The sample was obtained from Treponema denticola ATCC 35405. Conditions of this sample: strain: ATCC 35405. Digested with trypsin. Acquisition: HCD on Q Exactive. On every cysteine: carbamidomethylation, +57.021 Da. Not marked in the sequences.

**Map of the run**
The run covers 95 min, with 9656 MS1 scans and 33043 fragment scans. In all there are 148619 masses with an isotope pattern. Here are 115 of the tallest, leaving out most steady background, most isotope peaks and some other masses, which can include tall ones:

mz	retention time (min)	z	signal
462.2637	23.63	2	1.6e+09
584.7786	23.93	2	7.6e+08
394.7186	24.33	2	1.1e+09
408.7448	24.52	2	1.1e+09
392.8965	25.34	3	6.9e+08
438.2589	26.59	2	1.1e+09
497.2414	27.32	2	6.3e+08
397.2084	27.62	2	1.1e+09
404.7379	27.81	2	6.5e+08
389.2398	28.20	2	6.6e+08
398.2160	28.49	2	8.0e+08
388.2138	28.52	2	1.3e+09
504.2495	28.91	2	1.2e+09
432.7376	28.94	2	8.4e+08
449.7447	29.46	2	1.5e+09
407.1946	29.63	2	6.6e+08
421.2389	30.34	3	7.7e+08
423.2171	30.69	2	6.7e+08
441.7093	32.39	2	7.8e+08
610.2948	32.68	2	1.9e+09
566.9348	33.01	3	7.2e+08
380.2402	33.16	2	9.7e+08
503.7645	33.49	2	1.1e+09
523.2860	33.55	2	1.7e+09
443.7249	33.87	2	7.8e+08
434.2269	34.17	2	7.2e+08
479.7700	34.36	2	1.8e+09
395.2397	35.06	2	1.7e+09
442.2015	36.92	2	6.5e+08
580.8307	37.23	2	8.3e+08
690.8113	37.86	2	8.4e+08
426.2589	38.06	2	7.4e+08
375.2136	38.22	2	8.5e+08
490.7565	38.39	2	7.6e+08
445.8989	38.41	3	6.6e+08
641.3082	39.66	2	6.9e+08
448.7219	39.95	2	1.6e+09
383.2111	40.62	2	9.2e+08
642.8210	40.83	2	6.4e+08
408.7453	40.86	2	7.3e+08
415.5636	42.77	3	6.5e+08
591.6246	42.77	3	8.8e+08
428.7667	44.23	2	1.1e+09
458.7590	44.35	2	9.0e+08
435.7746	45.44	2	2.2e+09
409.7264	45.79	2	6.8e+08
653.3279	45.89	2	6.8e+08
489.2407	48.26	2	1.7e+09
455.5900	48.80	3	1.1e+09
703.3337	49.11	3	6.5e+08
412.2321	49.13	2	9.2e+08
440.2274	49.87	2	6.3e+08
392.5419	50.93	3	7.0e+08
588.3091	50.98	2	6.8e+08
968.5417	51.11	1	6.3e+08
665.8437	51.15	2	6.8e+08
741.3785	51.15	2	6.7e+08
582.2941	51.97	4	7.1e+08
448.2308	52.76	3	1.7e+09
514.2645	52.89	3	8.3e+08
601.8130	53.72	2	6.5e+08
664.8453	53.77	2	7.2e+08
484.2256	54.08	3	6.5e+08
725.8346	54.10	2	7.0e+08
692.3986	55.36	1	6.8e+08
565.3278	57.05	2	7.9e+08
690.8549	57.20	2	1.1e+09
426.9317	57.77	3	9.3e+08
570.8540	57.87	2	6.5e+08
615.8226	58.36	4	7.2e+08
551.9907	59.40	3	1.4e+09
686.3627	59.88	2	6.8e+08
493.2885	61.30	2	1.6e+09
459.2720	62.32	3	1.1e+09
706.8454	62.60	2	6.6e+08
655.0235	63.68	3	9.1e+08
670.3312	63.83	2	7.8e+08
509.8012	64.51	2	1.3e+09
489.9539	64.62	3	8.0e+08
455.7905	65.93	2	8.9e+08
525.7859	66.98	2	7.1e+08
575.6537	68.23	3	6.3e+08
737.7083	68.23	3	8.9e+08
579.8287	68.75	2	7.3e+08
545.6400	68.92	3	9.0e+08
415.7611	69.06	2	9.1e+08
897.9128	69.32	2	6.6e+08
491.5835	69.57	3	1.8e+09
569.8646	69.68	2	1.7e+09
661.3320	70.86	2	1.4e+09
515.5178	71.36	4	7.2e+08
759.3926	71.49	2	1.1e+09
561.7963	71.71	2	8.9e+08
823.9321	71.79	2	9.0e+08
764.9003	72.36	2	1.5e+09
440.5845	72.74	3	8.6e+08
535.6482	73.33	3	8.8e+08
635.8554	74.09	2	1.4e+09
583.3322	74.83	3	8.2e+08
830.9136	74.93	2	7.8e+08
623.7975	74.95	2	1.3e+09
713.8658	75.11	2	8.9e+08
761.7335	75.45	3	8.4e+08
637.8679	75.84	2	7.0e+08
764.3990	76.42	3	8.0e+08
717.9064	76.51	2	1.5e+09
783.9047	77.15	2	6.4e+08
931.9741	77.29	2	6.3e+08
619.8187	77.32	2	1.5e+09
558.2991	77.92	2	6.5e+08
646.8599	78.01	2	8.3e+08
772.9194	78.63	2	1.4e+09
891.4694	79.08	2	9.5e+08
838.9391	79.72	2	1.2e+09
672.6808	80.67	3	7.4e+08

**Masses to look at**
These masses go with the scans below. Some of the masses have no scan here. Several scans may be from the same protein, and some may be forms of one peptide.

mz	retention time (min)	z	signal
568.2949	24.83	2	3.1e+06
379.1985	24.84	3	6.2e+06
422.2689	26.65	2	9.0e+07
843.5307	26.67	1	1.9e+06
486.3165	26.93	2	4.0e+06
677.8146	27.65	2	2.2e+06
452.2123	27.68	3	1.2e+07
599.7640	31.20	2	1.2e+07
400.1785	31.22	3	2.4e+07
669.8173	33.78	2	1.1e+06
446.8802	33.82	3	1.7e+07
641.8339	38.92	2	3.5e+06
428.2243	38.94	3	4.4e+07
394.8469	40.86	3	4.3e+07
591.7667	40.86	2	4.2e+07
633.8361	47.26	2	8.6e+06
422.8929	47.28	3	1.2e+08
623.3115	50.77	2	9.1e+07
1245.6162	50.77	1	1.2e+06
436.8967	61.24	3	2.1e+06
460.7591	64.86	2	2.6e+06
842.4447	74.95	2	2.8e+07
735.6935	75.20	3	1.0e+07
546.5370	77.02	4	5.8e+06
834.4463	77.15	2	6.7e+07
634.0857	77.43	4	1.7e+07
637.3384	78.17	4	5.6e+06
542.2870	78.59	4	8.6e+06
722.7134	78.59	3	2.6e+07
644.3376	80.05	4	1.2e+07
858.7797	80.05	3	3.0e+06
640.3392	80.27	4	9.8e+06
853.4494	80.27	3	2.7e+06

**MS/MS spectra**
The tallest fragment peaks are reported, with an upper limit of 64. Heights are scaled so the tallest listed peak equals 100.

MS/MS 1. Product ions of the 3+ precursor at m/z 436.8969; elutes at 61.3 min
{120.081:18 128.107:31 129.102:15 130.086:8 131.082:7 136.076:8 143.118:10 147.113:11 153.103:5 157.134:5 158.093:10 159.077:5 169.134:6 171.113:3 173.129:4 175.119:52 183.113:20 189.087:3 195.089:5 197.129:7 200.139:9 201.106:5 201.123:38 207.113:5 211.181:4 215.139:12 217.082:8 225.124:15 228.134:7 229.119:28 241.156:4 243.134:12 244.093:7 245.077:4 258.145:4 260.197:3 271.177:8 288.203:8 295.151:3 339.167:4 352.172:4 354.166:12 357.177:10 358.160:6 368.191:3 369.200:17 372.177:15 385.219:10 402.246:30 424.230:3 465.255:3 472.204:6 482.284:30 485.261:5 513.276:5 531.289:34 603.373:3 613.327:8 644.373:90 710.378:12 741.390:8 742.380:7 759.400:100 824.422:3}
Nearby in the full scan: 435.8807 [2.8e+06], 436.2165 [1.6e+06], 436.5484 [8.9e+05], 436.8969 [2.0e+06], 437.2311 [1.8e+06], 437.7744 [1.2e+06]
Peak annotations:
| m/z | ion |
|---|---|
| 175.12 | y1 |
| 128.11 | a1 |
| 482.28 | y4 |
| 369.20 | y3 |
| 372.18 | b3 |
| 225.12 | b2-H2O |
| 354.17 | b3-H2O |
| 243.13 | b2 |
| 710.38 | y6 |
| 215.14 | a2 |
| 357.18 | internal EIN |
| 158.09 | y1-NH3 |
| 613.33 | y5 |
| 485.26 | b4 |
| 352.17 | y3-NH3 |
| 339.17 | internal EIN-H2O |
| 465.26 | y4-NH3 |
| 824.42 | y7 |
| 295.15 | y2-NH3 |
Sequences that fit:
1) (ac)-LSEINPMLGHR | 85%

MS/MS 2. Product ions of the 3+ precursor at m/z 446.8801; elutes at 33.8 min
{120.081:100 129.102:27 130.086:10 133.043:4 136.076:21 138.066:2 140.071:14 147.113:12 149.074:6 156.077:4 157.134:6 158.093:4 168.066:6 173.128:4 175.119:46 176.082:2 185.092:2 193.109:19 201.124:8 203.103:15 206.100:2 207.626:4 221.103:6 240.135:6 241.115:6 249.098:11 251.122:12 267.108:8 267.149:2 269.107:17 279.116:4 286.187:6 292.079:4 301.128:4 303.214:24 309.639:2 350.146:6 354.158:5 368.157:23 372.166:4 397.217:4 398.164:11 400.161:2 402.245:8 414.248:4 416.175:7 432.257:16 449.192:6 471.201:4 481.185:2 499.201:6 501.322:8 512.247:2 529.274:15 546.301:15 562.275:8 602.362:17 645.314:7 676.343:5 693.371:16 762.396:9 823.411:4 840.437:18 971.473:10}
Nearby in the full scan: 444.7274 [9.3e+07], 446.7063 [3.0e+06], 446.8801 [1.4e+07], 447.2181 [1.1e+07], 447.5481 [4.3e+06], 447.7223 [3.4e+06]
Peak annotations:
| m/z | ion |
|---|---|
| 120.08 | F immonium |
| 175.12 | y1 |
| 303.21 | y2 |
| 368.16 | b3 |
| 840.44 | y6 |
| 269.11 | internal HM |
| 432.26 | y3 |
| 693.37 | y5 |
| 203.10 | a2 |
| 546.30 | y4 |
| 529.27 | y4-NH3 |
| 251.12 | internal MF-CO |
| 249.10 | internal EH-H2O |
| 971.47 | y7 |
| 267.11 | internal EH |
| 416.18 | internal HMF |
| 499.20 | b4 |
| 286.19 | y2-NH3 |
| 350.15 | b3-H2O |
| 676.34 | y5-NH3 |
| 471.20 | a4 |
| 158.09 | y1-NH3 |
| 414.25 | y3-H2O |
| 207.63 | y3-H2O++ |
| 823.41 | y6-NH3 |
| 279.12 | internal MF |
| 481.19 | b4-H2O |
Sequences that fit:
1) TEHMFFNEKR | 99%

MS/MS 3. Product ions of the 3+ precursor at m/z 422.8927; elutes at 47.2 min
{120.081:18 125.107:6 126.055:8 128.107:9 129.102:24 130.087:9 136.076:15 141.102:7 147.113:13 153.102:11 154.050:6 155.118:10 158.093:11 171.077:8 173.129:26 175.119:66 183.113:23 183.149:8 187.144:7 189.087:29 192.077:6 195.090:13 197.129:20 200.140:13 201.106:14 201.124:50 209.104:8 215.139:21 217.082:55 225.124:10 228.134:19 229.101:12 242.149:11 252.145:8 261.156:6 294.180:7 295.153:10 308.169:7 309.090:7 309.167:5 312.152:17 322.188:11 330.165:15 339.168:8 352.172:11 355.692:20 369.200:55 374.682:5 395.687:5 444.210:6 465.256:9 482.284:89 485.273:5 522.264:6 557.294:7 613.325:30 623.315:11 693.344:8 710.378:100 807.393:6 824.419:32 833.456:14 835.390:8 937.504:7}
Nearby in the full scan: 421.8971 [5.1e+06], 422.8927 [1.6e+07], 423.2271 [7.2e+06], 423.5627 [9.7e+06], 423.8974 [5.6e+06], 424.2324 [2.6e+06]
Relative to scan 1, this peptide measures about 42.01 Da lighter. Shared peaks include that scan's y1, y3, y4, y5, y6 and y7. Moved by the same mass: that scan's b2 to 201.12, b3 to 330.17.
Peak annotations:
| m/z | ion |
|---|---|
| 710.38 | y6 |
| 482.28 | y4 |
| 175.12 | y1 |
| 369.20 | y3 |
| 217.08 | internal SE |
| 201.12 | b2 |
| 824.42 | y7 |
| 613.33 | y5 |
| 189.09 | internal SE-CO |
| 173.13 | a2 |
| 183.11 | b2-H2O |
| 355.69 | y6++ |
| 228.13 | internal IN |
| 312.15 | b3-H2O |
| 330.17 | b3 |
| 201.11 | internal PM-CO |
| 195.09 | internal GH |
| 200.14 | internal IN-CO |
| 229.10 | internal PM |
| 158.09 | y1-NH3 |
| 352.17 | y3-NH3 |
| 295.15 | y2-NH3 |
| 465.26 | y4-NH3 |
| 557.29 | b5 |
| 937.50 | y8 |
| 308.17 | internal LGH |
| 444.21 | internal SEIN |
| 807.39 | y7-NH3 |
Sequences that fit:
1) LSEINPMLGHR | 99%

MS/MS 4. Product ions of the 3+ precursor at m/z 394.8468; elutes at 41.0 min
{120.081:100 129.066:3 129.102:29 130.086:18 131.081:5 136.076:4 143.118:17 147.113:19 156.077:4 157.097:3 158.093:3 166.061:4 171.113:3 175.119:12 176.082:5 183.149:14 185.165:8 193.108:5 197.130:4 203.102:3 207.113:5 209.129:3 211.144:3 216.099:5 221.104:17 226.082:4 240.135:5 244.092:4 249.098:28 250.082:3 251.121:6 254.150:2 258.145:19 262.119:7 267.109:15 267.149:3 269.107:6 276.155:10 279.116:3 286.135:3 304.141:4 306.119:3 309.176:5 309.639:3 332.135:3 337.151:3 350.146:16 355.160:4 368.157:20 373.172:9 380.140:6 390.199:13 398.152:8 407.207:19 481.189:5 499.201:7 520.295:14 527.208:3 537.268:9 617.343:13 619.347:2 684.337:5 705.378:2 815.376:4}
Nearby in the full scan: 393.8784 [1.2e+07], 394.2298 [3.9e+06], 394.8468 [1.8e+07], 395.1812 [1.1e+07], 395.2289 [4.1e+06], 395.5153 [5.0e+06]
Relative to scan 2, this peptide measures about 156.10 Da lighter. Recurring here: scan 2's b3 and b4. Shifted by that mass: scan 2's y2 to 147.11 (y1 here), y3 to 276.16 (y2 here), y4 to 390.20 (y3 here), y5 to 537.27 (y4 here), y6 to 684.34 (y5 here).
Peak annotations:
| m/z | ion |
|---|---|
| 120.08 | F immonium |
| 129.10 | y1-H2O |
| 249.10 | internal EH-H2O |
| 368.16 | b3 |
| 147.11 | y1 |
| 258.15 | y2-H2O |
| 130.09 | y1-NH3 |
| 350.15 | b3-H2O |
| 267.11 | internal EH |
| 390.20 | y3 |
| 276.16 | y2 |
| 373.17 | y3-NH3 |
| 537.27 | y4 |
| 398.15 | internal EHM |
| 262.12 | internal FN |
| 499.20 | b4 |
| 269.11 | internal HM |
| 251.12 | internal MF-CO |
| 380.14 | internal EHM-H2O |
| 481.19 | b4-H2O |
| 684.34 | y5 |
| 216.10 | internal NE-CO |
| 815.38 | y6 |
| 244.09 | internal NE |
| 226.08 | internal NE-H2O |
| 279.12 | internal MF |
| 203.10 | a2 |
Sequences that fit:
1) TEHMFFNEK | 99%

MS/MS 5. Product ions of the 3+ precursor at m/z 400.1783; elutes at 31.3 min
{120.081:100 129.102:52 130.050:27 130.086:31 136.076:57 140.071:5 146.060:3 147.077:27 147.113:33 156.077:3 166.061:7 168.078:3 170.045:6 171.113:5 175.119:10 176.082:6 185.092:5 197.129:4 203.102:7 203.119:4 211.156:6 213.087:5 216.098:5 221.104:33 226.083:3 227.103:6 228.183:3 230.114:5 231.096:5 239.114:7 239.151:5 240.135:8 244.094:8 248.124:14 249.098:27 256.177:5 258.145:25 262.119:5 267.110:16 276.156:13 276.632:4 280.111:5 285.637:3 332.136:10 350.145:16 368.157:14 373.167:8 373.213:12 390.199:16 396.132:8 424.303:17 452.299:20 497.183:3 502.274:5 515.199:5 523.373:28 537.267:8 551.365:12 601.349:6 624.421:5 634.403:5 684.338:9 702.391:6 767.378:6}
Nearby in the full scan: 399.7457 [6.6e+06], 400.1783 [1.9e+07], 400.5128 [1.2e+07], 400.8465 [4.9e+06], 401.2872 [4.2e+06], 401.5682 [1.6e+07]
Relative to scan 4, this peptide measures about 15.99 Da heavier. The peaks in common include that scan's b3, y1, y2, y3, y4 and y5.
Peak annotations:
| m/z | ion |
|---|---|
| 120.08 | F immonium |
| 129.10 | y1-H2O |
| 147.11 | y1 |
| 130.09 | y1-NH3 |
| 258.15 | y2-H2O |
| 350.15 | b3-H2O |
| 390.20 | y3 |
| 368.16 | b3 |
| 276.16 | y2 |
| 684.34 | y5 |
| 537.27 | y4 |
| 203.10 | a2 |
| 767.38 | y6-CH4SO |
| 213.09 | b2-H2O |
| 231.10 | b2 |
| 497.18 | b4-H2O |
Sequences that fit:
1) TEHM(ox)FFNEK | 99%

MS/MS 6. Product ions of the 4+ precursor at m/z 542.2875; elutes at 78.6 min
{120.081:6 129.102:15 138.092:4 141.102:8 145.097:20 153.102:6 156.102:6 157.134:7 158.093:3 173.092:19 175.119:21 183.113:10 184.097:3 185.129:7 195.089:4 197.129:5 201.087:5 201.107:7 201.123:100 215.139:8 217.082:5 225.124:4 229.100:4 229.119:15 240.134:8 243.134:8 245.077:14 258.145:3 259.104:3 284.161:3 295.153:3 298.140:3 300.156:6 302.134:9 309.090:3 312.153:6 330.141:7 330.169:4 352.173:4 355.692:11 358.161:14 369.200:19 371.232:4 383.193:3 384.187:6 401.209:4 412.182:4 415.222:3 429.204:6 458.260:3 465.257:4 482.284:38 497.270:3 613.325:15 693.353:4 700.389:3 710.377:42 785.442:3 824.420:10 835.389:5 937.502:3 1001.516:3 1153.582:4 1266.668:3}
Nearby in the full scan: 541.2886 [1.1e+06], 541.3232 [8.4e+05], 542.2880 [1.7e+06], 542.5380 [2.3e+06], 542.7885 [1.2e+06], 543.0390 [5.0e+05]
Against scan 3, the neutral mass is about 899.46 Da heavier. Recurring here: scan 3's y1, y3, y4, y5, y6, y6++, y7 and y8.
Peak annotations:
| m/z | ion |
|---|---|
| 201.12 | a2 |
| 710.38 | y6 |
| 482.28 | y4 |
| 175.12 | y1 |
| 145.10 | internal TA-CO |
| 369.20 | y3 |
| 173.09 | internal TA |
| 229.12 | b2 |
| 613.33 | y5 |
| 355.69 | y6++ |
| 824.42 | y7 |
| 302.13 | internal TAE |
| 215.14 | internal LT |
| 243.13 | internal EI |
| 240.13 | internal EK-H2O |
| 201.11 | internal PM-CO |
| 312.15 | b3-H2O |
| 197.13 | internal LT-H2O |
| 201.09 | internal AE |
| 217.08 | internal SE |
| 1153.58 | y10 |
| 352.17 | y3-NH3 |
| 330.17 | b3 |
| 693.35 | y6-NH3 |
| 229.10 | internal PM |
| 465.26 | y4-NH3 |
| 371.23 | internal IEK |
| 195.09 | internal GH |
| 225.12 | internal EI-H2O |
| 158.09 | y1-NH3 |
| 258.15 | internal EK |
| 383.19 | b4-H2O |
| 415.22 | internal LTAE |
| 937.50 | y8 |
| 295.15 | y2-NH3 |
| 1266.67 | y11 |
| 458.26 | internal EKLS |
Sequences that fit:
1) DLTAEIEKLSEINPMLGHR | 99%

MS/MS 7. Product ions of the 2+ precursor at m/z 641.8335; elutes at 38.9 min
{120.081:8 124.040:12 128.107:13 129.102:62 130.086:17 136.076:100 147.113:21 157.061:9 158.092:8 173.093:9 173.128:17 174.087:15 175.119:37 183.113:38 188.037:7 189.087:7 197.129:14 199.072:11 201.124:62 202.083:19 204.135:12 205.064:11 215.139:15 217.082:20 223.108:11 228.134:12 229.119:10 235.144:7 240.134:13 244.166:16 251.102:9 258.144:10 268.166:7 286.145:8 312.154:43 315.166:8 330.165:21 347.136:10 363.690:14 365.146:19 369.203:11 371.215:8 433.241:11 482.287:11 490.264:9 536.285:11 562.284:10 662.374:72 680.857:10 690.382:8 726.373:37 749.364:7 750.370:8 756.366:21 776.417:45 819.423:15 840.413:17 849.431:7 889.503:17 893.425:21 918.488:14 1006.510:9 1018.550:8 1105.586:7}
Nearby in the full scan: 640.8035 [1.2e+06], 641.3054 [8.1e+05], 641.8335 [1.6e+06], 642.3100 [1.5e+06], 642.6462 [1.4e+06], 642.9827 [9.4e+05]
Relative to scan 3, this peptide measures about 16.00 Da heavier. The peaks in common include scan 3's b2, b3, y1, y3 and y4. Shifted by that mass, divided by the ion's charge: scan 3's y6 to 726.37, y6++ to 363.69, y7 to 840.41.
Peak annotations:
| m/z | ion |
|---|---|
| 662.37 | y6-CH4SO |
| 201.12 | b2 |
| 776.42 | y7-CH4SO |
| 312.15 | b3-H2O |
| 183.11 | b2-H2O |
| 726.37 | y6 |
| 175.12 | y1 |
| 330.17 | b3 |
| 173.13 | a2 |
| 840.41 | y7 |
| 889.50 | y8-CH4SO |
| 363.69 | y6++ |
| 369.20 | y3 |
| 482.29 | y4 |
| 1018.55 | y9-CH4SO |
| 315.17 | y5++ |
| 158.09 | y1-NH3 |
Sequences that fit:
1) LSEINPM(ox)LGHR | 99%

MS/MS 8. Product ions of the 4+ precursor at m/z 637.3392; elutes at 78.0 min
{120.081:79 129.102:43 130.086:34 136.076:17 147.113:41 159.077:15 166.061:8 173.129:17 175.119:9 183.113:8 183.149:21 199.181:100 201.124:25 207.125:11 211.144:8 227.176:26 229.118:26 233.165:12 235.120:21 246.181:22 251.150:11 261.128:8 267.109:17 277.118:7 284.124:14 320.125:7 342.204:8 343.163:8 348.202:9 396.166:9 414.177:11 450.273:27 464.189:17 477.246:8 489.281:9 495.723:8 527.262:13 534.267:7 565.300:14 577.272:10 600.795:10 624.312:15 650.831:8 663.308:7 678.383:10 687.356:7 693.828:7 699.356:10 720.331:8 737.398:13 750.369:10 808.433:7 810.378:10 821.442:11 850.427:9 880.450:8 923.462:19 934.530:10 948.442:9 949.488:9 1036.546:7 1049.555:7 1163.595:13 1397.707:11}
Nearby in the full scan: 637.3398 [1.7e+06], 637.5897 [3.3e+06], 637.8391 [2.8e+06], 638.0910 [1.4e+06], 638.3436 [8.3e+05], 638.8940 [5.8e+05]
Peak annotations:
| m/z | ion |
|---|---|
| 199.18 | a2 |
| 120.08 | F immonium |
| 129.10 | y1-H2O |
| 147.11 | y1 |
| 130.09 | y1-NH3 |
| 450.27 | y4 |
| 229.12 | internal LD |
| 227.18 | b2 |
| 201.12 | internal LD-CO |
| 246.18 | y2 |
| 235.12 | internal PH |
| 183.15 | internal PL-CO |
| 267.11 | internal HE |
| 464.19 | internal PHND |
| 624.31 | internal PLHEF |
| 284.12 | internal DAP |
| 565.30 | y5 |
| 737.40 | internal PLHEFL |
| 527.26 | internal LHEF |
| 1163.60 | y10 |
| 251.15 | internal LH |
| 414.18 | internal HEF |
| 821.44 | y7 |
| 1397.71 | y12 |
| 207.13 | internal PH-CO |
| 934.53 | y8 |
| 678.38 | y6 |
| 699.36 | y12++ |
| 577.27 | internal PHNDL |
| 348.20 | internal PLH |
| 396.17 | internal HEF-H2O |
| 211.14 | internal PL |
| 343.16 | internal NDL |
| 650.83 | y11++ |
| 720.33 | internal PHNDLE(me) |
| 477.25 | internal PLHE |
| 342.20 | b3 |
| 277.12 | internal EF |
| 1049.56 | y9 |
| 320.13 | internal DGF |
| 1036.55 | b9 |
Sequences that fit:
1) LLDAPLHEFLPHNDLE(me)LDGFVK | 90%

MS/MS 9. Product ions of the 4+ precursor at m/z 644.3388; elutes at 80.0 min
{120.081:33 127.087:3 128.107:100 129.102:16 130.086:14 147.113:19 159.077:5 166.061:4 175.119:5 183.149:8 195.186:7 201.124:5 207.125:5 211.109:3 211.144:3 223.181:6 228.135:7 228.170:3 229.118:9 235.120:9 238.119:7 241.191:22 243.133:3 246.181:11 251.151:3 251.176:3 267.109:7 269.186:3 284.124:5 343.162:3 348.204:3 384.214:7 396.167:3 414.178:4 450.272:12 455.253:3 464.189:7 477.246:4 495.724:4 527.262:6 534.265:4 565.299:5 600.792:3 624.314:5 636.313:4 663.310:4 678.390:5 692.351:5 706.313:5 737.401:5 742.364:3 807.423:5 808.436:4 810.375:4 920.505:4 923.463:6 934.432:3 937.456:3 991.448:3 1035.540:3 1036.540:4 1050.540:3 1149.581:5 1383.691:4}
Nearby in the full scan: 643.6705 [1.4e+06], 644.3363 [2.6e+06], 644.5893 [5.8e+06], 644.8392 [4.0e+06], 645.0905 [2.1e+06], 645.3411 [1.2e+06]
Compared with scan 8, this peptide measures about 28.00 Da heavier. Shared peaks include scan 8's y1, y2, y4, y5 and y6.
Peak annotations:
| m/z | ion |
|---|---|
| 128.11 | a1 |
| 120.08 | F immonium |
| 241.19 | a2 |
| 147.11 | y1 |
| 129.10 | y1-H2O |
| 130.09 | y1-NH3 |
| 450.27 | y4 |
| 246.18 | y2 |
| 229.12 | internal LD |
| 235.12 | internal PH |
| 183.15 | internal PL-CO |
| 464.19 | internal PHND |
| 384.21 | b3 |
| 267.11 | internal HE |
| 527.26 | internal LHEF |
| 624.31 | internal PLHEF |
| 207.13 | internal PH-CO |
| 284.12 | internal DAP |
| 1149.58 | y10 |
| 201.12 | internal LD-CO |
| 807.42 | y7 |
| 678.39 | y6 |
| 737.40 | internal PLHEFL |
| 565.30 | y5 |
| 692.35 | y12++ |
| 706.31 | internal PHNDLE |
| 1383.69 | y12 |
| 920.51 | y8 |
| 414.18 | internal HEF |
| 477.25 | internal PLHE |
| 1035.54 | y9 |
| 396.17 | internal HEF-H2O |
| 211.14 | internal PL |
| 243.13 | internal LE |
| 228.17 | y2-H2O |
| 348.20 | internal PLH |
| 251.18 | b2-H2O |
| 343.16 | internal NDL |
| 269.19 | b2 |
| 455.25 | b4 |
| 251.15 | internal LH |
Sequences that fit:
1) (ac)-LLDAPLHEFLPHNDLELDGFVK | 90%

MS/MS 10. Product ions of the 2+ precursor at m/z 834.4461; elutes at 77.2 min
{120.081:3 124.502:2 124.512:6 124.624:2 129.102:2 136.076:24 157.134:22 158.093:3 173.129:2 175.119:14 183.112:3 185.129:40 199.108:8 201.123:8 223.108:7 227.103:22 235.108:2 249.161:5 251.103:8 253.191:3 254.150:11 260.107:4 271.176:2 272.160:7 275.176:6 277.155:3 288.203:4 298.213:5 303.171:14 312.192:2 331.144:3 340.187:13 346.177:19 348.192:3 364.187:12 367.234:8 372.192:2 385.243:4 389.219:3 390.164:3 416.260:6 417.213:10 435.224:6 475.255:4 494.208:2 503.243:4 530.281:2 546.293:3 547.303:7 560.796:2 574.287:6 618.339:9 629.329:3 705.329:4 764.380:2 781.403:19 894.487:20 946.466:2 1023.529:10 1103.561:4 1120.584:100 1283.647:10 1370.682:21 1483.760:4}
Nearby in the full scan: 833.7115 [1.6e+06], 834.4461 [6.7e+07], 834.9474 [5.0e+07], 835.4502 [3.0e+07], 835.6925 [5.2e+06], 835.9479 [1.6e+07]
Peak annotations:
| m/z | ion |
|---|---|
| 1120.58 | y9 |
| 185.13 | b2 |
| 136.08 | Y immonium |
| 227.10 | internal PE |
| 157.13 | a2 |
| 1370.68 | y11 |
| 894.49 | y7 |
| 346.18 | internal ISY-H2O |
| 781.40 | y6 |
| 175.12 | y1 |
| 340.19 | internal PEI |
| 364.19 | internal ISY |
| 254.15 | internal AIS-H2O |
| 1283.65 | y10 |
| 1023.53 | y8 |
| 618.34 | y5 |
| 367.23 | b4-H2O |
| 251.10 | internal SY |
| 199.11 | internal PE-CO |
| 201.12 | internal IS |
| 547.30 | y4 |
| 272.16 | internal AIS |
| 223.11 | internal SY-CO |
| 416.26 | y3 |
| 574.29 | internal PEIYA |
| 435.22 | internal AISY |
| 298.21 | b3 |
| 249.16 | internal IY-CO |
| 1483.76 | y12 |
| 260.11 | internal MQ |
| 288.20 | y2 |
| 705.33 | internal PEIYAM |
| 385.24 | b4 |
| 277.16 | internal IY |
| 348.19 | internal IYA |
| 390.16 | internal YPE |
| 331.14 | internal AMQ |
| 158.09 | y1-NH3 |
| 183.11 | internal IS-H2O |
| 235.11 | internal YA |
| 271.18 | y2-NH3 |
| 173.13 | internal IS-CO |
| 764.38 | y6-NH3 |
| 560.80 | y9++ |
| 530.28 | y4-NH3 |
| 494.21 | internal YAMQ |
Sequences that fit:
1) IAISYPEIYAMQIR | 99%

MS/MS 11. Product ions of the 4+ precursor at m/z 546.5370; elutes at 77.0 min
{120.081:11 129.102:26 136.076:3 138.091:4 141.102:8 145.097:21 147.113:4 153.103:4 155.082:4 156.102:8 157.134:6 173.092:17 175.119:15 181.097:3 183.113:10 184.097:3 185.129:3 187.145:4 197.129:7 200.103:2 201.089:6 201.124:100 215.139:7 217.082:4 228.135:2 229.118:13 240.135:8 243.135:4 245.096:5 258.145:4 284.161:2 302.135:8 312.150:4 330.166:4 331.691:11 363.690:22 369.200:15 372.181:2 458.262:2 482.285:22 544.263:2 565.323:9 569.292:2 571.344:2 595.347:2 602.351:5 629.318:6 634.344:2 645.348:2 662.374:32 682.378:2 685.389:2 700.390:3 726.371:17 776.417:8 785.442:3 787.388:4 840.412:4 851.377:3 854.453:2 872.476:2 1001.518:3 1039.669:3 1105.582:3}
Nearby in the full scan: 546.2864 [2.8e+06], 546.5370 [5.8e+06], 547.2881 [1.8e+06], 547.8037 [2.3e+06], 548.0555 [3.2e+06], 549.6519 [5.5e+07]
Peak annotations:
| m/z | ion |
|---|---|
| 201.12 | a2 |
| 662.37 | y6-CH4SO |
| 482.29 | y4 |
| 363.69 | y6++ |
| 145.10 | internal TA-CO |
| 173.09 | internal TA |
| 726.37 | y6 |
| 175.12 | y1 |
| 369.20 | y3 |
| 229.12 | b2 |
| 331.69 | y6-CH4SO++ |
| 565.32 | y5-CH4SO |
| 302.14 | internal TAE |
| 776.42 | y7-CH4SO |
| 240.14 | internal EK-H2O |
| 215.14 | internal LT |
| 197.13 | internal LT-H2O |
| 629.32 | y5 |
| 201.09 | internal AE |
| 245.10 | internal PM(ox) |
| 187.15 | internal LT-CO |
| 330.17 | b3 |
| 840.41 | y7 |
| 155.08 | internal TA-H2O |
| 258.15 | internal EK |
| 217.08 | internal SE |
| 243.14 | internal EI |
| 1105.58 | y10-CH4SO |
| 228.14 | internal IN |
| 458.26 | internal EKLS |
Sequences that fit:
1) DLTAEIEKLSEINPM(ox)LGHR selected as M+1 | 90%

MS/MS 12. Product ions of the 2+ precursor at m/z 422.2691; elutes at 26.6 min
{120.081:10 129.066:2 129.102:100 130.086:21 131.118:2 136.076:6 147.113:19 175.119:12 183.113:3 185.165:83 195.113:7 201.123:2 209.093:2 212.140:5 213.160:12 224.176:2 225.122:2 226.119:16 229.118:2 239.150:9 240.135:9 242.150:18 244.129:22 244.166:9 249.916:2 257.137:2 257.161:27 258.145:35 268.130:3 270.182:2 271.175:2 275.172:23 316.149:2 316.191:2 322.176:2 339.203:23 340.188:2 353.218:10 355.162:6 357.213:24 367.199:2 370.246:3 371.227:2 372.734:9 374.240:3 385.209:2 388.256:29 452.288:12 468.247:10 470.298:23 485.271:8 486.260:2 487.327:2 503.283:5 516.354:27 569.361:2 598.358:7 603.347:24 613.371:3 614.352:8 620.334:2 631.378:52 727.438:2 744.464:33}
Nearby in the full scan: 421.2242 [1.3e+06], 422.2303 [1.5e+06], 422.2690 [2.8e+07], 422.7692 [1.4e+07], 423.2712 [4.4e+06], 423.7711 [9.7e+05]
Peak annotations:
| m/z | ion |
|---|---|
| 129.10 | y1-H2O |
| 185.17 | a2 |
| 631.38 | y5 |
| 258.15 | y2-NH3 |
| 744.46 | y6 |
| 388.26 | y3 |
| 257.16 | y2-H2O |
| 516.35 | y4 |
| 357.21 | internal LDK |
| 275.17 | y2 |
| 470.30 | internal LDKL |
| 244.13 | internal DK |
| 130.09 | y1-NH3 |
| 147.11 | y1 |
| 242.15 | internal LQ |
| 213.16 | b2 |
| 372.73 | y6++ |
| 485.27 | internal DKLQ |
| 614.35 | y5-NH3 |
| 370.25 | y3-H2O |
| 613.37 | y5-H2O |
| 316.19 | y5++ |
| 569.36 | b5 |
| 229.12 | internal LD |
| 727.44 | y6-NH3 |
| 201.12 | internal LD-CO |
| 371.23 | y3-NH3 |
Sequences that fit:
1) VLDKLQK | 99%

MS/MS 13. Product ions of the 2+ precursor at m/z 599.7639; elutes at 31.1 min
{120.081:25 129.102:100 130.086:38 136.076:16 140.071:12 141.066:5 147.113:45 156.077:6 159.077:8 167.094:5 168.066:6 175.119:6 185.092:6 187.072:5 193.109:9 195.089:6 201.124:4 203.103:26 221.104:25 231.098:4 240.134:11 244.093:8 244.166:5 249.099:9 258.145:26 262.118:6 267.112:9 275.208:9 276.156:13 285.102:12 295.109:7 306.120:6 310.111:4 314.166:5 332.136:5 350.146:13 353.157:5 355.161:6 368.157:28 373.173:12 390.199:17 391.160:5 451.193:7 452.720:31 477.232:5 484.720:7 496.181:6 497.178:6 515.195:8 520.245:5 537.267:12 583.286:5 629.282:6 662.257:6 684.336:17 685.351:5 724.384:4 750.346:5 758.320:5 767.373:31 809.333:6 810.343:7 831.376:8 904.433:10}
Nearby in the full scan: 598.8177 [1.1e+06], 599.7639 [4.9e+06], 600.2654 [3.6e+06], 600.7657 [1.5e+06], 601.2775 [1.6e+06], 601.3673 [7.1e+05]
The same neutral mass as scan 5, at another charge and at about the same time. Recurring here: scan 5's b2, b3, y1, y2, y3, y4 and y5.
Peak annotations:
| m/z | ion |
|---|---|
| 129.10 | y1-H2O |
| 147.11 | y1 |
| 130.09 | y1-NH3 |
| 767.37 | y6-CH4SO |
| 452.72 | y7-CH4SO++ |
| 368.16 | b3 |
| 258.15 | y2-H2O |
| 203.10 | a2 |
| 120.08 | F immonium |
| 684.34 | y5 |
| 390.20 | y3 |
| 350.15 | b3-H2O |
| 276.16 | y2 |
| 285.10 | internal HM(ox) |
| 537.27 | y4 |
| 373.17 | y3-NH3 |
| 904.43 | y7-CH4SO |
| 831.38 | y6 |
| 515.20 | b4 |
| 244.09 | internal NE |
| 484.72 | y7++ |
| 451.19 | b4-CH4SO |
| 262.12 | internal FN |
| 497.18 | b4-H2O |
| 662.26 | b5 |
| 809.33 | b6 |
| 520.25 | y4-NH3 |
| 391.16 | internal FNE |
| 231.10 | b2 |
Sequences that fit:
1) TEHM(ox)FFNEK | 99%

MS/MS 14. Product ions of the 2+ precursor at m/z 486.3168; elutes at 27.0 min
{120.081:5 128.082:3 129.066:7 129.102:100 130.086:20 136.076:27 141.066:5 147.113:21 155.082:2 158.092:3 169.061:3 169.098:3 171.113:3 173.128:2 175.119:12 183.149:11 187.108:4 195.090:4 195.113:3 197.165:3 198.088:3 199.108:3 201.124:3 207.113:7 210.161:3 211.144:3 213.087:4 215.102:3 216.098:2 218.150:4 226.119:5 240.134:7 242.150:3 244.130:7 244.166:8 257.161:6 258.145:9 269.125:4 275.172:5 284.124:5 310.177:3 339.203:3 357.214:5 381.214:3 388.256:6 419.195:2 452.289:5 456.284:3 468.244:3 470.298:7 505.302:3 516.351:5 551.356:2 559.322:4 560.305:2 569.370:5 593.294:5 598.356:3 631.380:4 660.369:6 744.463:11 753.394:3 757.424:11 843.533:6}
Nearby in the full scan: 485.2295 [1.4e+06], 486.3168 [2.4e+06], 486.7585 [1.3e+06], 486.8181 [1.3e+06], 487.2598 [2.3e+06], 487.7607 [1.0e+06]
Compared with scan 12, the neutral mass is about 128.10 Da heavier. Recurring here: scan 12's y1, y2, y3, y4, y5 and y6.
Peak annotations:
| m/z | ion |
|---|---|
| 129.10 | y1-H2O |
| 147.11 | y1 |
| 130.09 | y1-NH3 |
| 744.46 | y6 |
| 258.15 | y2-NH3 |
| 470.30 | internal LDKL |
| 388.26 | y3 |
| 843.53 | y7 |
| 257.16 | y2-H2O |
| 357.21 | internal LDK |
| 516.35 | y4 |
| 275.17 | y2 |
| 631.38 | y5 |
| 211.14 | b2-NH3 |
| 456.28 | b4 |
| 210.16 | b2-H2O |
Sequences that fit:
1) KVLDKLQK | 99%

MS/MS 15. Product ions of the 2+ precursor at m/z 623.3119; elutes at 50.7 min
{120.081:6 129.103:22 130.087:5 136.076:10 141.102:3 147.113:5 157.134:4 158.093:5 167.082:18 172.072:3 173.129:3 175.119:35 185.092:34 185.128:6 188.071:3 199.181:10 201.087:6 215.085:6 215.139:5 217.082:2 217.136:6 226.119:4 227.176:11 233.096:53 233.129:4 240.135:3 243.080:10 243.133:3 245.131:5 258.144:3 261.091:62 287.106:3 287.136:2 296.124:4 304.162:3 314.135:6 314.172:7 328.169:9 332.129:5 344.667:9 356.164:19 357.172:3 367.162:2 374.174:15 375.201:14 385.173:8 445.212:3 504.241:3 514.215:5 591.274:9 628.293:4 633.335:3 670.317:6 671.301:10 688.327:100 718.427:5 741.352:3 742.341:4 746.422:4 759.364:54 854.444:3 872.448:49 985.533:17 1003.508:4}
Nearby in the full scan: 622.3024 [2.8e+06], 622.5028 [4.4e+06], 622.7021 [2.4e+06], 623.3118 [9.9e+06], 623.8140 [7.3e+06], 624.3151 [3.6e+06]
Peak annotations:
| m/z | ion |
|---|---|
| 688.33 | y6 |
| 261.09 | b2 |
| 759.36 | y7 |
| 233.10 | a2 |
| 872.45 | y8 |
| 175.12 | y1 |
| 185.09 | internal PS |
| 356.16 | b3-H2O |
| 167.08 | internal PS-H2O |
| 985.53 | y9 |
| 374.17 | b3 |
| 375.20 | y3 |
| 227.18 | internal IL |
| 199.18 | internal IL-CO |
| 243.08 | b2-H2O |
| 671.30 | y6-NH3 |
| 344.67 | y6++ |
| 591.27 | y5 |
| 385.17 | internal APSE |
| 217.14 | internal MI-CO |
| 185.13 | internal LA |
| 314.14 | internal PSE |
| 201.09 | internal EA |
| 670.32 | y6-H2O |
| 245.13 | internal MI |
| 514.22 | internal PSEAE |
| 158.09 | y1-NH3 |
| 296.12 | internal PSE-H2O |
| 742.34 | y7-NH3 |
| 157.13 | internal LA-CO |
| 304.16 | y2 |
| 741.35 | y7-H2O |
| 504.24 | y4 |
| 854.44 | y8-H2O |
| 287.14 | y2-NH3 |
| 217.08 | internal SE |
Sequences that fit:
1) EMILAPSEAER | 99%

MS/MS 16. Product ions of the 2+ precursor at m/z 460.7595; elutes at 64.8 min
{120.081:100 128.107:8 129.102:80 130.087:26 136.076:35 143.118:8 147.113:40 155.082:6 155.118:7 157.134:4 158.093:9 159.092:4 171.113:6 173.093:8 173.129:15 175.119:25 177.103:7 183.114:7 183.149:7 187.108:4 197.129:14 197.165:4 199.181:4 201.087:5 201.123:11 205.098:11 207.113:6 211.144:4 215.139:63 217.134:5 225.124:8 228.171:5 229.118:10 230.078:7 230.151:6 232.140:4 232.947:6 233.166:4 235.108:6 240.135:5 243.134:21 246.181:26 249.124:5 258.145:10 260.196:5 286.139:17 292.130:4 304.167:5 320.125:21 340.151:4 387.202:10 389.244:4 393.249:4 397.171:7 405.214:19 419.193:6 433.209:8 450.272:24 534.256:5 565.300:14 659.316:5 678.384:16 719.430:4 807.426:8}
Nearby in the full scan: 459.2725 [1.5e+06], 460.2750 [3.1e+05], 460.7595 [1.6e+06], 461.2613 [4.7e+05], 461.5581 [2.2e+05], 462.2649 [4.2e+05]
Relative to scan 8, this peptide measures about 1625.82 Da lighter. Recurring here: that scan's y1, y2, y4, y5 and y6.
Peak annotations:
| m/z | ion |
|---|---|
| 120.08 | F immonium |
| 129.10 | y1-H2O |
| 215.14 | a2 |
| 147.11 | y1 |
| 130.09 | y1-NH3 |
| 246.18 | y2 |
| 450.27 | y4 |
| 320.13 | internal DGF |
| 243.13 | b2 |
| 286.14 | internal LDG |
| 678.38 | y6 |
| 565.30 | y5 |
| 205.10 | internal GF |
| 201.12 | internal LD-CO |
| 229.12 | internal LD |
| 807.43 | y7 |
| 433.21 | internal LDGF |
| 225.12 | b2-H2O |
| 177.10 | internal GF-CO |
| 419.19 | internal DGFV |
| 304.17 | internal GFV |
| 228.17 | y2-H2O |
| 393.25 | y3 |
Sequences that fit:
1) LELDGFVK | 99%

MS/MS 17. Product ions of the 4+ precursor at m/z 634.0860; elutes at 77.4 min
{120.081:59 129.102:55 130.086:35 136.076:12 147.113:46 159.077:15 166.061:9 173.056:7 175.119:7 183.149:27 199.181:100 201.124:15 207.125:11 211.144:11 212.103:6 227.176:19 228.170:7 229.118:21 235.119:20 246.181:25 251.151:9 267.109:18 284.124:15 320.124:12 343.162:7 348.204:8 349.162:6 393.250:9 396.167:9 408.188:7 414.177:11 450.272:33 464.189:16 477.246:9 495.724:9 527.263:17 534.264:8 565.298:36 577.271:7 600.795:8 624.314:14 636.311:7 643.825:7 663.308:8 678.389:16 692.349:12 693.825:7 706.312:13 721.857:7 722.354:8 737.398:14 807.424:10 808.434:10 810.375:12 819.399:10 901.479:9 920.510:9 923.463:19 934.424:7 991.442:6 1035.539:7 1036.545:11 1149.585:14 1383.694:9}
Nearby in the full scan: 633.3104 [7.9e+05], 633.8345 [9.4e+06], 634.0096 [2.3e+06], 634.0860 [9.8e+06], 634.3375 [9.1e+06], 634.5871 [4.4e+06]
Peak annotations:
| m/z | ion |
|---|---|
| 199.18 | a2 |
| 120.08 | F immonium |
| 129.10 | y1-H2O |
| 147.11 | y1 |
| 565.30 | y5 |
| 130.09 | y1-NH3 |
| 450.27 | y4 |
| 183.15 | internal PL-CO |
| 246.18 | y2 |
| 229.12 | internal LD |
| 235.12 | internal PH |
| 227.18 | b2 |
| 267.11 | internal HE |
| 527.26 | internal LHEF |
| 464.19 | internal PHND |
| 678.39 | y6 |
| 284.12 | internal DAP |
| 201.12 | internal LD-CO |
| 624.31 | internal PLHEF |
| 737.40 | internal PLHEFL |
| 1149.59 | y10 |
| 706.31 | internal PHNDLE |
| 320.12 | internal DGF |
| 692.35 | y12++ |
| 1036.55 | b9 |
| 414.18 | internal HEF |
| 207.13 | internal PH-CO |
| 211.14 | internal PL |
| 808.43 | y7 13C |
| 807.42 | y7 |
| 393.25 | y3 |
| 1383.69 | y12 |
| 477.25 | internal PLHE |
| 251.15 | internal LH |
| 396.17 | internal HEF-H2O |
| 920.51 | y8 |
| 348.20 | internal PLH |
| 1035.54 | y9 |
| 343.16 | internal NDL |
| 577.27 | internal PHNDL |
| 643.83 | y11++ |
| 228.17 | y2-H2O |
| 173.06 | internal DG |
| 349.16 | internal PHN |
Sequences that fit:
1) LLDAPLHEFLPHNDLELDGFVK selected as M+1 | 99%

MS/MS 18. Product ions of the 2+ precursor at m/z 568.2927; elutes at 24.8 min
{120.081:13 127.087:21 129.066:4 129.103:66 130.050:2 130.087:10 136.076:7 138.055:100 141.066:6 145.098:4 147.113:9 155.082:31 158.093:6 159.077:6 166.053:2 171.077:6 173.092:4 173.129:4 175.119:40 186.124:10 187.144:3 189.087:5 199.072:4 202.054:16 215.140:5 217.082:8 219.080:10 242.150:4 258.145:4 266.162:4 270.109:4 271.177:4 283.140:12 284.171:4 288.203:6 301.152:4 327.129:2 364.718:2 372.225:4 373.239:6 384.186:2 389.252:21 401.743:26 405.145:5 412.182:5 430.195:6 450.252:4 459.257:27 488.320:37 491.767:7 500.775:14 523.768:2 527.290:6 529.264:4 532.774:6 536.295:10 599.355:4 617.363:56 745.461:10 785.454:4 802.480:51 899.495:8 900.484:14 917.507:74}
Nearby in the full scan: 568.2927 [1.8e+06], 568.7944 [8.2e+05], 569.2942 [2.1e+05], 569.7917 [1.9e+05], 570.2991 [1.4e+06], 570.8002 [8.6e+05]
Peak annotations:
| m/z | ion |
|---|---|
| 917.51 | y8 |
| 617.36 | y5 |
| 802.48 | y7 |
| 175.12 | y1 |
| 488.32 | y4 |
| 155.08 | b2-CH4SO |
| 459.26 | y8++ |
| 401.74 | y7++ |
| 389.25 | y3 |
| 900.48 | y8-NH3 |
| 500.78 | y9-CH4SO++ |
| 745.46 | y6 |
| 186.12 | internal GK |
| 219.08 | b2 |
| 536.30 | precursor-CH4SO++ |
| 899.50 | y8-H2O |
| 158.09 | y1-NH3 |
| 532.77 | y9++ |
| 288.20 | y2 |
| 430.20 | internal N(deam)GKE |
| 215.14 | internal TI |
| 450.25 | y8-H2O++ |
| 599.36 | y5-H2O |
| 270.11 | b3-CH4SO |
| 372.23 | y3-NH3 |
| 271.18 | y2-NH3 |
| 301.15 | internal N(deam)GK |
| 258.15 | internal KE |
| 785.45 | y7-NH3 |
| 187.14 | internal TI-CO |
| 523.77 | y9-H2O++ |
| 327.13 | b4-CH4SO |
| 364.72 | y6-NH3++ |
Sequences that fit:
1) AM(ox)N(deam)GKEVTIR | 99%

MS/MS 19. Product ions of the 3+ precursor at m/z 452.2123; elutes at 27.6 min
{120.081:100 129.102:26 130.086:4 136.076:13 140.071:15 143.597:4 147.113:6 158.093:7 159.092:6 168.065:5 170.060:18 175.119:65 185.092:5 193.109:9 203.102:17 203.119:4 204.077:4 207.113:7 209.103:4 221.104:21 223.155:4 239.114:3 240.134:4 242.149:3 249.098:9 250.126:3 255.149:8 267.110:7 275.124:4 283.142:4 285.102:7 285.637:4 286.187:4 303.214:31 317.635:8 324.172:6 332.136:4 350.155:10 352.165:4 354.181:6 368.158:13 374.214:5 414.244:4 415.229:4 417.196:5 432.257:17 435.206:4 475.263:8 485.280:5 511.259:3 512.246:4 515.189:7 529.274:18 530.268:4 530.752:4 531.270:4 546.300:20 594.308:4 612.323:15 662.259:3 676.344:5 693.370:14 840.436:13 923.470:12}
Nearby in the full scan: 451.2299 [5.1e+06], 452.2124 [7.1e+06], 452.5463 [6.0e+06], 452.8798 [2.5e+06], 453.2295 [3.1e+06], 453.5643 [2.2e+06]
Compared with scan 2, the neutral mass is about 16.00 Da heavier. Shared peaks include that scan's b3, y1, y2, y3, y4, y5 and y6. Shifted by that mass: that scan's b4 to 515.19.
Peak annotations:
| m/z | ion |
|---|---|
| 120.08 | F immonium |
| 175.12 | y1 |
| 303.21 | y2 |
| 546.30 | y4 |
| 529.27 | y4-NH3 |
| 432.26 | y3 |
| 203.10 | a2 |
| 693.37 | y5 |
| 368.16 | b3 |
| 840.44 | y6 |
| 923.47 | y7-CH4SO |
| 249.10 | b4-H2O++ |
| 267.11 | internal EH |
| 285.10 | internal HM(ox) |
| 158.09 | y1-NH3 |
| 515.19 | b4 |
| 676.34 | y5-NH3 |
| 414.24 | y3-H2O |
| 415.23 | y3-NH3 |
| 143.60 | y2-NH3++ |
| 286.19 | y2-NH3 |
| 662.26 | b5 |
| 239.11 | internal EH-CO |
Sequences that fit:
1) TEHM(ox)FFNEKR | 99%

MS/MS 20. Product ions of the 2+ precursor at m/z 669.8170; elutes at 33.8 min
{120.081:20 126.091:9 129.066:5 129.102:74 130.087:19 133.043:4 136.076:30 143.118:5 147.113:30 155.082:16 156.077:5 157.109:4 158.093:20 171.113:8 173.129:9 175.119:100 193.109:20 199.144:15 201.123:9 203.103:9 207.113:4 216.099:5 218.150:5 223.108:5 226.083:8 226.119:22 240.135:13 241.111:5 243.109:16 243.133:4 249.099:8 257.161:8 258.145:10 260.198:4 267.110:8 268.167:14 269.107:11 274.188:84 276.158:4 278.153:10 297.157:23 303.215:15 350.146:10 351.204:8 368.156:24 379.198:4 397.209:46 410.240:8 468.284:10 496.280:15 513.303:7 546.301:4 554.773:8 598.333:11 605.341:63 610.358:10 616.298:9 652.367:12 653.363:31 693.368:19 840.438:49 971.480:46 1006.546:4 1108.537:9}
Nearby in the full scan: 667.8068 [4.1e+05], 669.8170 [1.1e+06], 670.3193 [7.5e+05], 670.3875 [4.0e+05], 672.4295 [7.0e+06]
Same neutral mass as scan 2, at another charge and at about the same time. Recurring here: scan 2's b3, y1, y2, y4, y5, y6 and y7.
Peak annotations:
| m/z | ion |
|---|---|
| 175.12 | y1 |
| 840.44 | y6 |
| 971.48 | y7 |
| 368.16 | b3 |
| 158.09 | y1-NH3 |
| 120.08 | F immonium |
| 693.37 | y5 |
| 303.22 | y2 |
| 350.15 | b3-H2O |
| 203.10 | a2 |
| 1108.54 | y8 |
| 554.77 | y8++ |
| 546.30 | y4 |
| 157.11 | y1-H2O |
Sequences that fit:
1) TEHMFFNEKR | 99%

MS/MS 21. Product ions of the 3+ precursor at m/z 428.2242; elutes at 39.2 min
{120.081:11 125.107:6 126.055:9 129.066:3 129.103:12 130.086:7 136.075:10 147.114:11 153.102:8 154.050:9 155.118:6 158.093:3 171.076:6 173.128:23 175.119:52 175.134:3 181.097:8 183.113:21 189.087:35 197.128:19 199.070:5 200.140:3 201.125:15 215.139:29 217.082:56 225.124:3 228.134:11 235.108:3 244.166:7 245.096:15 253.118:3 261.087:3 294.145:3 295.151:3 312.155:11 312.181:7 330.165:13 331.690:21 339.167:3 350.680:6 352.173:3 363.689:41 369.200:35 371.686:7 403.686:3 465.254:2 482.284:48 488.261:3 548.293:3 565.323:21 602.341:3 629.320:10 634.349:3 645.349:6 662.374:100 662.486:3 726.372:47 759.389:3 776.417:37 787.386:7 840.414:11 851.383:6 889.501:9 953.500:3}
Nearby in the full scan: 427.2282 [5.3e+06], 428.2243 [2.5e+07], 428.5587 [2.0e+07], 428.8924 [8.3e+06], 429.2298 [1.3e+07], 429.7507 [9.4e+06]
Same neutral mass as scan 7, at another charge and at about the same time. Recurring here: that scan's b2, b3, y1, y3, y4, y6, y6++ and y7.
Peak annotations:
| m/z | ion |
|---|---|
| 662.37 | y6-CH4SO |
| 175.12 | y1 |
| 482.28 | y4 |
| 726.37 | y6 |
| 363.69 | y6++ |
| 776.42 | y7-CH4SO |
| 369.20 | y3 |
| 173.13 | a2 |
| 331.69 | y6-CH4SO++ |
| 183.11 | b2-H2O |
| 565.32 | y5-CH4SO |
| 201.13 | b2 |
| 330.17 | b3 |
| 840.41 | y7 |
| 312.16 | b3-H2O |
| 629.32 | y5 |
| 889.50 | y8-CH4SO |
| 312.18 | y2 |
| 295.15 | y2-NH3 |
| 158.09 | y1-NH3 |
| 352.17 | y3-NH3 |
| 953.50 | y8 |
| 465.25 | y4-NH3 |
Sequences that fit:
1) LSEINPM(ox)LGHR | 99%

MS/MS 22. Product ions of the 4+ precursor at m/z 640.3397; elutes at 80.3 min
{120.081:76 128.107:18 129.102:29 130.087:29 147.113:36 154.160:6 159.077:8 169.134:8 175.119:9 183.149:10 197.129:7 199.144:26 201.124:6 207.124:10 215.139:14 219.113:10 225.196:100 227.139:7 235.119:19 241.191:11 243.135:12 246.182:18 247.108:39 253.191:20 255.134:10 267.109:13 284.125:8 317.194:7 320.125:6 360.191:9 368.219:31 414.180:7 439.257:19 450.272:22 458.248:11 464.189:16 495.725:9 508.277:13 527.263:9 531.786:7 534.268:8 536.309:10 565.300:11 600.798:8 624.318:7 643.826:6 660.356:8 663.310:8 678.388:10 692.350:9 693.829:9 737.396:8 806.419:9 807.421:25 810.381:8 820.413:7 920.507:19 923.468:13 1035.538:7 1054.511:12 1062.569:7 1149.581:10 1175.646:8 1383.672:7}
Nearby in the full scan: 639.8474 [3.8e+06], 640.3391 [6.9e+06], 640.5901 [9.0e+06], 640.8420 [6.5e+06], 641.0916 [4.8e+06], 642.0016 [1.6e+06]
Against scan 8, the neutral mass is about 12.00 Da heavier. Recurring here: scan 8's y1, y2, y4, y5 and y6.
Peak annotations:
| m/z | ion |
|---|---|
| 225.20 | a2 |
| 120.08 | F immonium |
| 147.11 | y1 |
| 368.22 | b3 |
| 129.10 | y1-H2O |
| 130.09 | y1-NH3 |
| 807.42 | y7 |
| 450.27 | y4 |
| 253.19 | b2 |
| 439.26 | b4 |
| 235.12 | internal PH |
| 920.51 | y8 |
| 246.18 | y2 |
| 464.19 | internal PHND |
| 215.14 | internal LE-CO |
| 267.11 | internal HE |
| 243.14 | internal LE |
| 458.25 | b8++ |
| 565.30 | y5 |
| 207.12 | internal PH-CO |
| 678.39 | y6 |
| 536.31 | b5 |
| 1149.58 | y10 |
| 692.35 | y12++ |
| 527.26 | internal LHEF |
| 737.40 | internal PLHEFL |
| 284.13 | internal DAP |
| 1175.65 | b10 |
| 197.13 | y3++ |
| 1062.57 | b9 |
| 1035.54 | y9 |
| 531.79 | b9++ |
| 414.18 | internal HEF |
| 624.32 | internal PLHEF |
| 643.83 | y11++ |
| 320.13 | internal DGF |
Sequences that fit:
1) (+26)-LLDAPLHEFLPHNDLELDGFVK | 85%

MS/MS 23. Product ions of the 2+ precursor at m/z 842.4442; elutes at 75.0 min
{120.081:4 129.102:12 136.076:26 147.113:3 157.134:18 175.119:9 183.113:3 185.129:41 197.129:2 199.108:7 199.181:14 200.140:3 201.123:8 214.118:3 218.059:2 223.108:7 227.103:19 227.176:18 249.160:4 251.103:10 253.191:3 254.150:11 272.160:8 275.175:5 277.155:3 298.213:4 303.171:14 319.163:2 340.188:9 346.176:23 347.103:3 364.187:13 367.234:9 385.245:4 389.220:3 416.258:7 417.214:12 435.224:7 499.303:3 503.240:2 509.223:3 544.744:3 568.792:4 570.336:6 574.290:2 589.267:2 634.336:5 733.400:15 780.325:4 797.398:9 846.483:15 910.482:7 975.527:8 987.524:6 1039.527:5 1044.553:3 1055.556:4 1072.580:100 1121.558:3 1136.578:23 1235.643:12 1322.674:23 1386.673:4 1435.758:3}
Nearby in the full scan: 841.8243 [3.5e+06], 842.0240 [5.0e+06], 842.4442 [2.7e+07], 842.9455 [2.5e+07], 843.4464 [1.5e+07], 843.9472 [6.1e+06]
Relative to scan 10, the neutral mass is about 16.00 Da heavier. Recurring here: that scan's b2, b3, b4, y1 and y3. Moved by the same mass: that scan's y5 to 634.34, y6 to 797.40, y7 to 910.48, y8 to 1039.53, y9 to 1136.58.
Peak annotations:
| m/z | ion |
|---|---|
| 1072.58 | y9-CH4SO |
| 185.13 | b2 |
| 136.08 | Y immonium |
| 1322.67 | y11-CH4SO |
| 1136.58 | y9 |
| 346.18 | internal ISY-H2O |
| 157.13 | a2 |
| 846.48 | y7-CH4SO |
| 733.40 | y6-CH4SO |
| 364.19 | internal ISY |
| 1235.64 | y10-CH4SO |
| 254.15 | internal AIS-H2O |
| 797.40 | y6 |
| 175.12 | y1 |
| 367.23 | b4-H2O |
| 340.19 | internal PEI |
| 975.53 | y8-CH4SO |
| 272.16 | internal AIS |
| 416.26 | y3 |
| 435.22 | internal AISY |
| 910.48 | y7 |
| 570.34 | y5-CH4SO |
| 634.34 | y5 |
| 1039.53 | y8 |
| 298.21 | b3 |
| 385.25 | b4 |
| 1386.67 | y11 |
| 568.79 | y9++ |
| 1435.76 | y12-CH4SO |
| 574.29 | internal PEIYA |
Sequences that fit:
1) IAISYPEIYAM(ox)QIR | 99%

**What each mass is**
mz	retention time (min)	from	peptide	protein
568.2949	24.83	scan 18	AM(ox)N(deam)GKEVTIR	Pyruvate, phosphate dikinase (Q73PF5)
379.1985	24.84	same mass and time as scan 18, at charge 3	AM(ox)N(deam)GKEVTIR	Pyruvate, phosphate dikinase (Q73PF5)
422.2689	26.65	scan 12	VLDKLQK	Pyruvate, phosphate dikinase (Q73PF5)
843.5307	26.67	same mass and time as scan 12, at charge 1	VLDKLQK	Pyruvate, phosphate dikinase (Q73PF5)
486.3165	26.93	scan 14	KVLDKLQK	Pyruvate, phosphate dikinase (Q73PF5)
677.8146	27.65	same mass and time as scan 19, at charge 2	TEHM(ox)FFNEKR	Pyruvate, phosphate dikinase (Q73PF5)
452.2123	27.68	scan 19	TEHM(ox)FFNEKR	Pyruvate, phosphate dikinase (Q73PF5)
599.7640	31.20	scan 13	TEHM(ox)FFNEK	Pyruvate, phosphate dikinase (Q73PF5)
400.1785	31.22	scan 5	TEHM(ox)FFNEK	Pyruvate, phosphate dikinase (Q73PF5)
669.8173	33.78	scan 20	TEHMFFNEKR	Pyruvate, phosphate dikinase (Q73PF5)
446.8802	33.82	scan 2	TEHMFFNEKR	Pyruvate, phosphate dikinase (Q73PF5)
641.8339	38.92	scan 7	LSEINPM(ox)LGHR	Pyruvate, phosphate dikinase (Q73PF5)
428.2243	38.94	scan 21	LSEINPM(ox)LGHR	Pyruvate, phosphate dikinase (Q73PF5)
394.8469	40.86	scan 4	TEHMFFNEK	Pyruvate, phosphate dikinase (Q73PF5)
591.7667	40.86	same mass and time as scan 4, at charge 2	TEHMFFNEK	Pyruvate, phosphate dikinase (Q73PF5)
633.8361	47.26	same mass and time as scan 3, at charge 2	LSEINPMLGHR	Pyruvate, phosphate dikinase (Q73PF5)
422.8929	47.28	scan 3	LSEINPMLGHR	Pyruvate, phosphate dikinase (Q73PF5)
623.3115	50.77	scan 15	EMILAPSEAER	Pyruvate, phosphate dikinase (Q73PF5)
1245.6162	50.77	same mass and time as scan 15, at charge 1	EMILAPSEAER	Pyruvate, phosphate dikinase (Q73PF5)
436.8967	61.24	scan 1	(ac)-LSEINPMLGHR	Pyruvate, phosphate dikinase (Q73PF5)
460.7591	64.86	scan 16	LELDGFVK	Pyruvate, phosphate dikinase (Q73PF5)
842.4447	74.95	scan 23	IAISYPEIYAM(ox)QIR	Pyruvate, phosphate dikinase (Q73PF5)
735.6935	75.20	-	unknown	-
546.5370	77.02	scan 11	DLTAEIEKLSEINPM(ox)LGHR selected as M+1	Pyruvate, phosphate dikinase (Q73PF5)
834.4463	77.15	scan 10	IAISYPEIYAMQIR	Pyruvate, phosphate dikinase (Q73PF5)
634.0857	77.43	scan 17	LLDAPLHEFLPHNDLELDGFVK selected as M+1	Pyruvate, phosphate dikinase (Q73PF5)
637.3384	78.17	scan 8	LLDAPLHEFLPHNDLE(me)LDGFVK	Pyruvate, phosphate dikinase (Q73PF5)
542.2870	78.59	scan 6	DLTAEIEKLSEINPMLGHR	Pyruvate, phosphate dikinase (Q73PF5)
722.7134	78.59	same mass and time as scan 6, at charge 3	DLTAEIEKLSEINPMLGHR	Pyruvate, phosphate dikinase (Q73PF5)
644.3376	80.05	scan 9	(ac)-LLDAPLHEFLPHNDLELDGFVK	Pyruvate, phosphate dikinase (Q73PF5)
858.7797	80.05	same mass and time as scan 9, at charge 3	(ac)-LLDAPLHEFLPHNDLELDGFVK	Pyruvate, phosphate dikinase (Q73PF5)
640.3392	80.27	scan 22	(+26)-LLDAPLHEFLPHNDLELDGFVK	Pyruvate, phosphate dikinase (Q73PF5)
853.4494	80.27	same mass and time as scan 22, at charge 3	(+26)-LLDAPLHEFLPHNDLELDGFVK	Pyruvate, phosphate dikinase (Q73PF5)

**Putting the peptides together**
- Scans 1, 2, 3, 4, 5, 6, 7, 8, 9, 10, 11, 12, 13, 14, 15, 16, 17, 18, 19, 20, 21, 22 and 23: 11 peptides of Pyruvate, phosphate dikinase (TDE_0844, Q73PF5). These scans cover residues 551-560, 566-576, 578-585, 597-628, 641-659 and 663-676 of its 935 residues.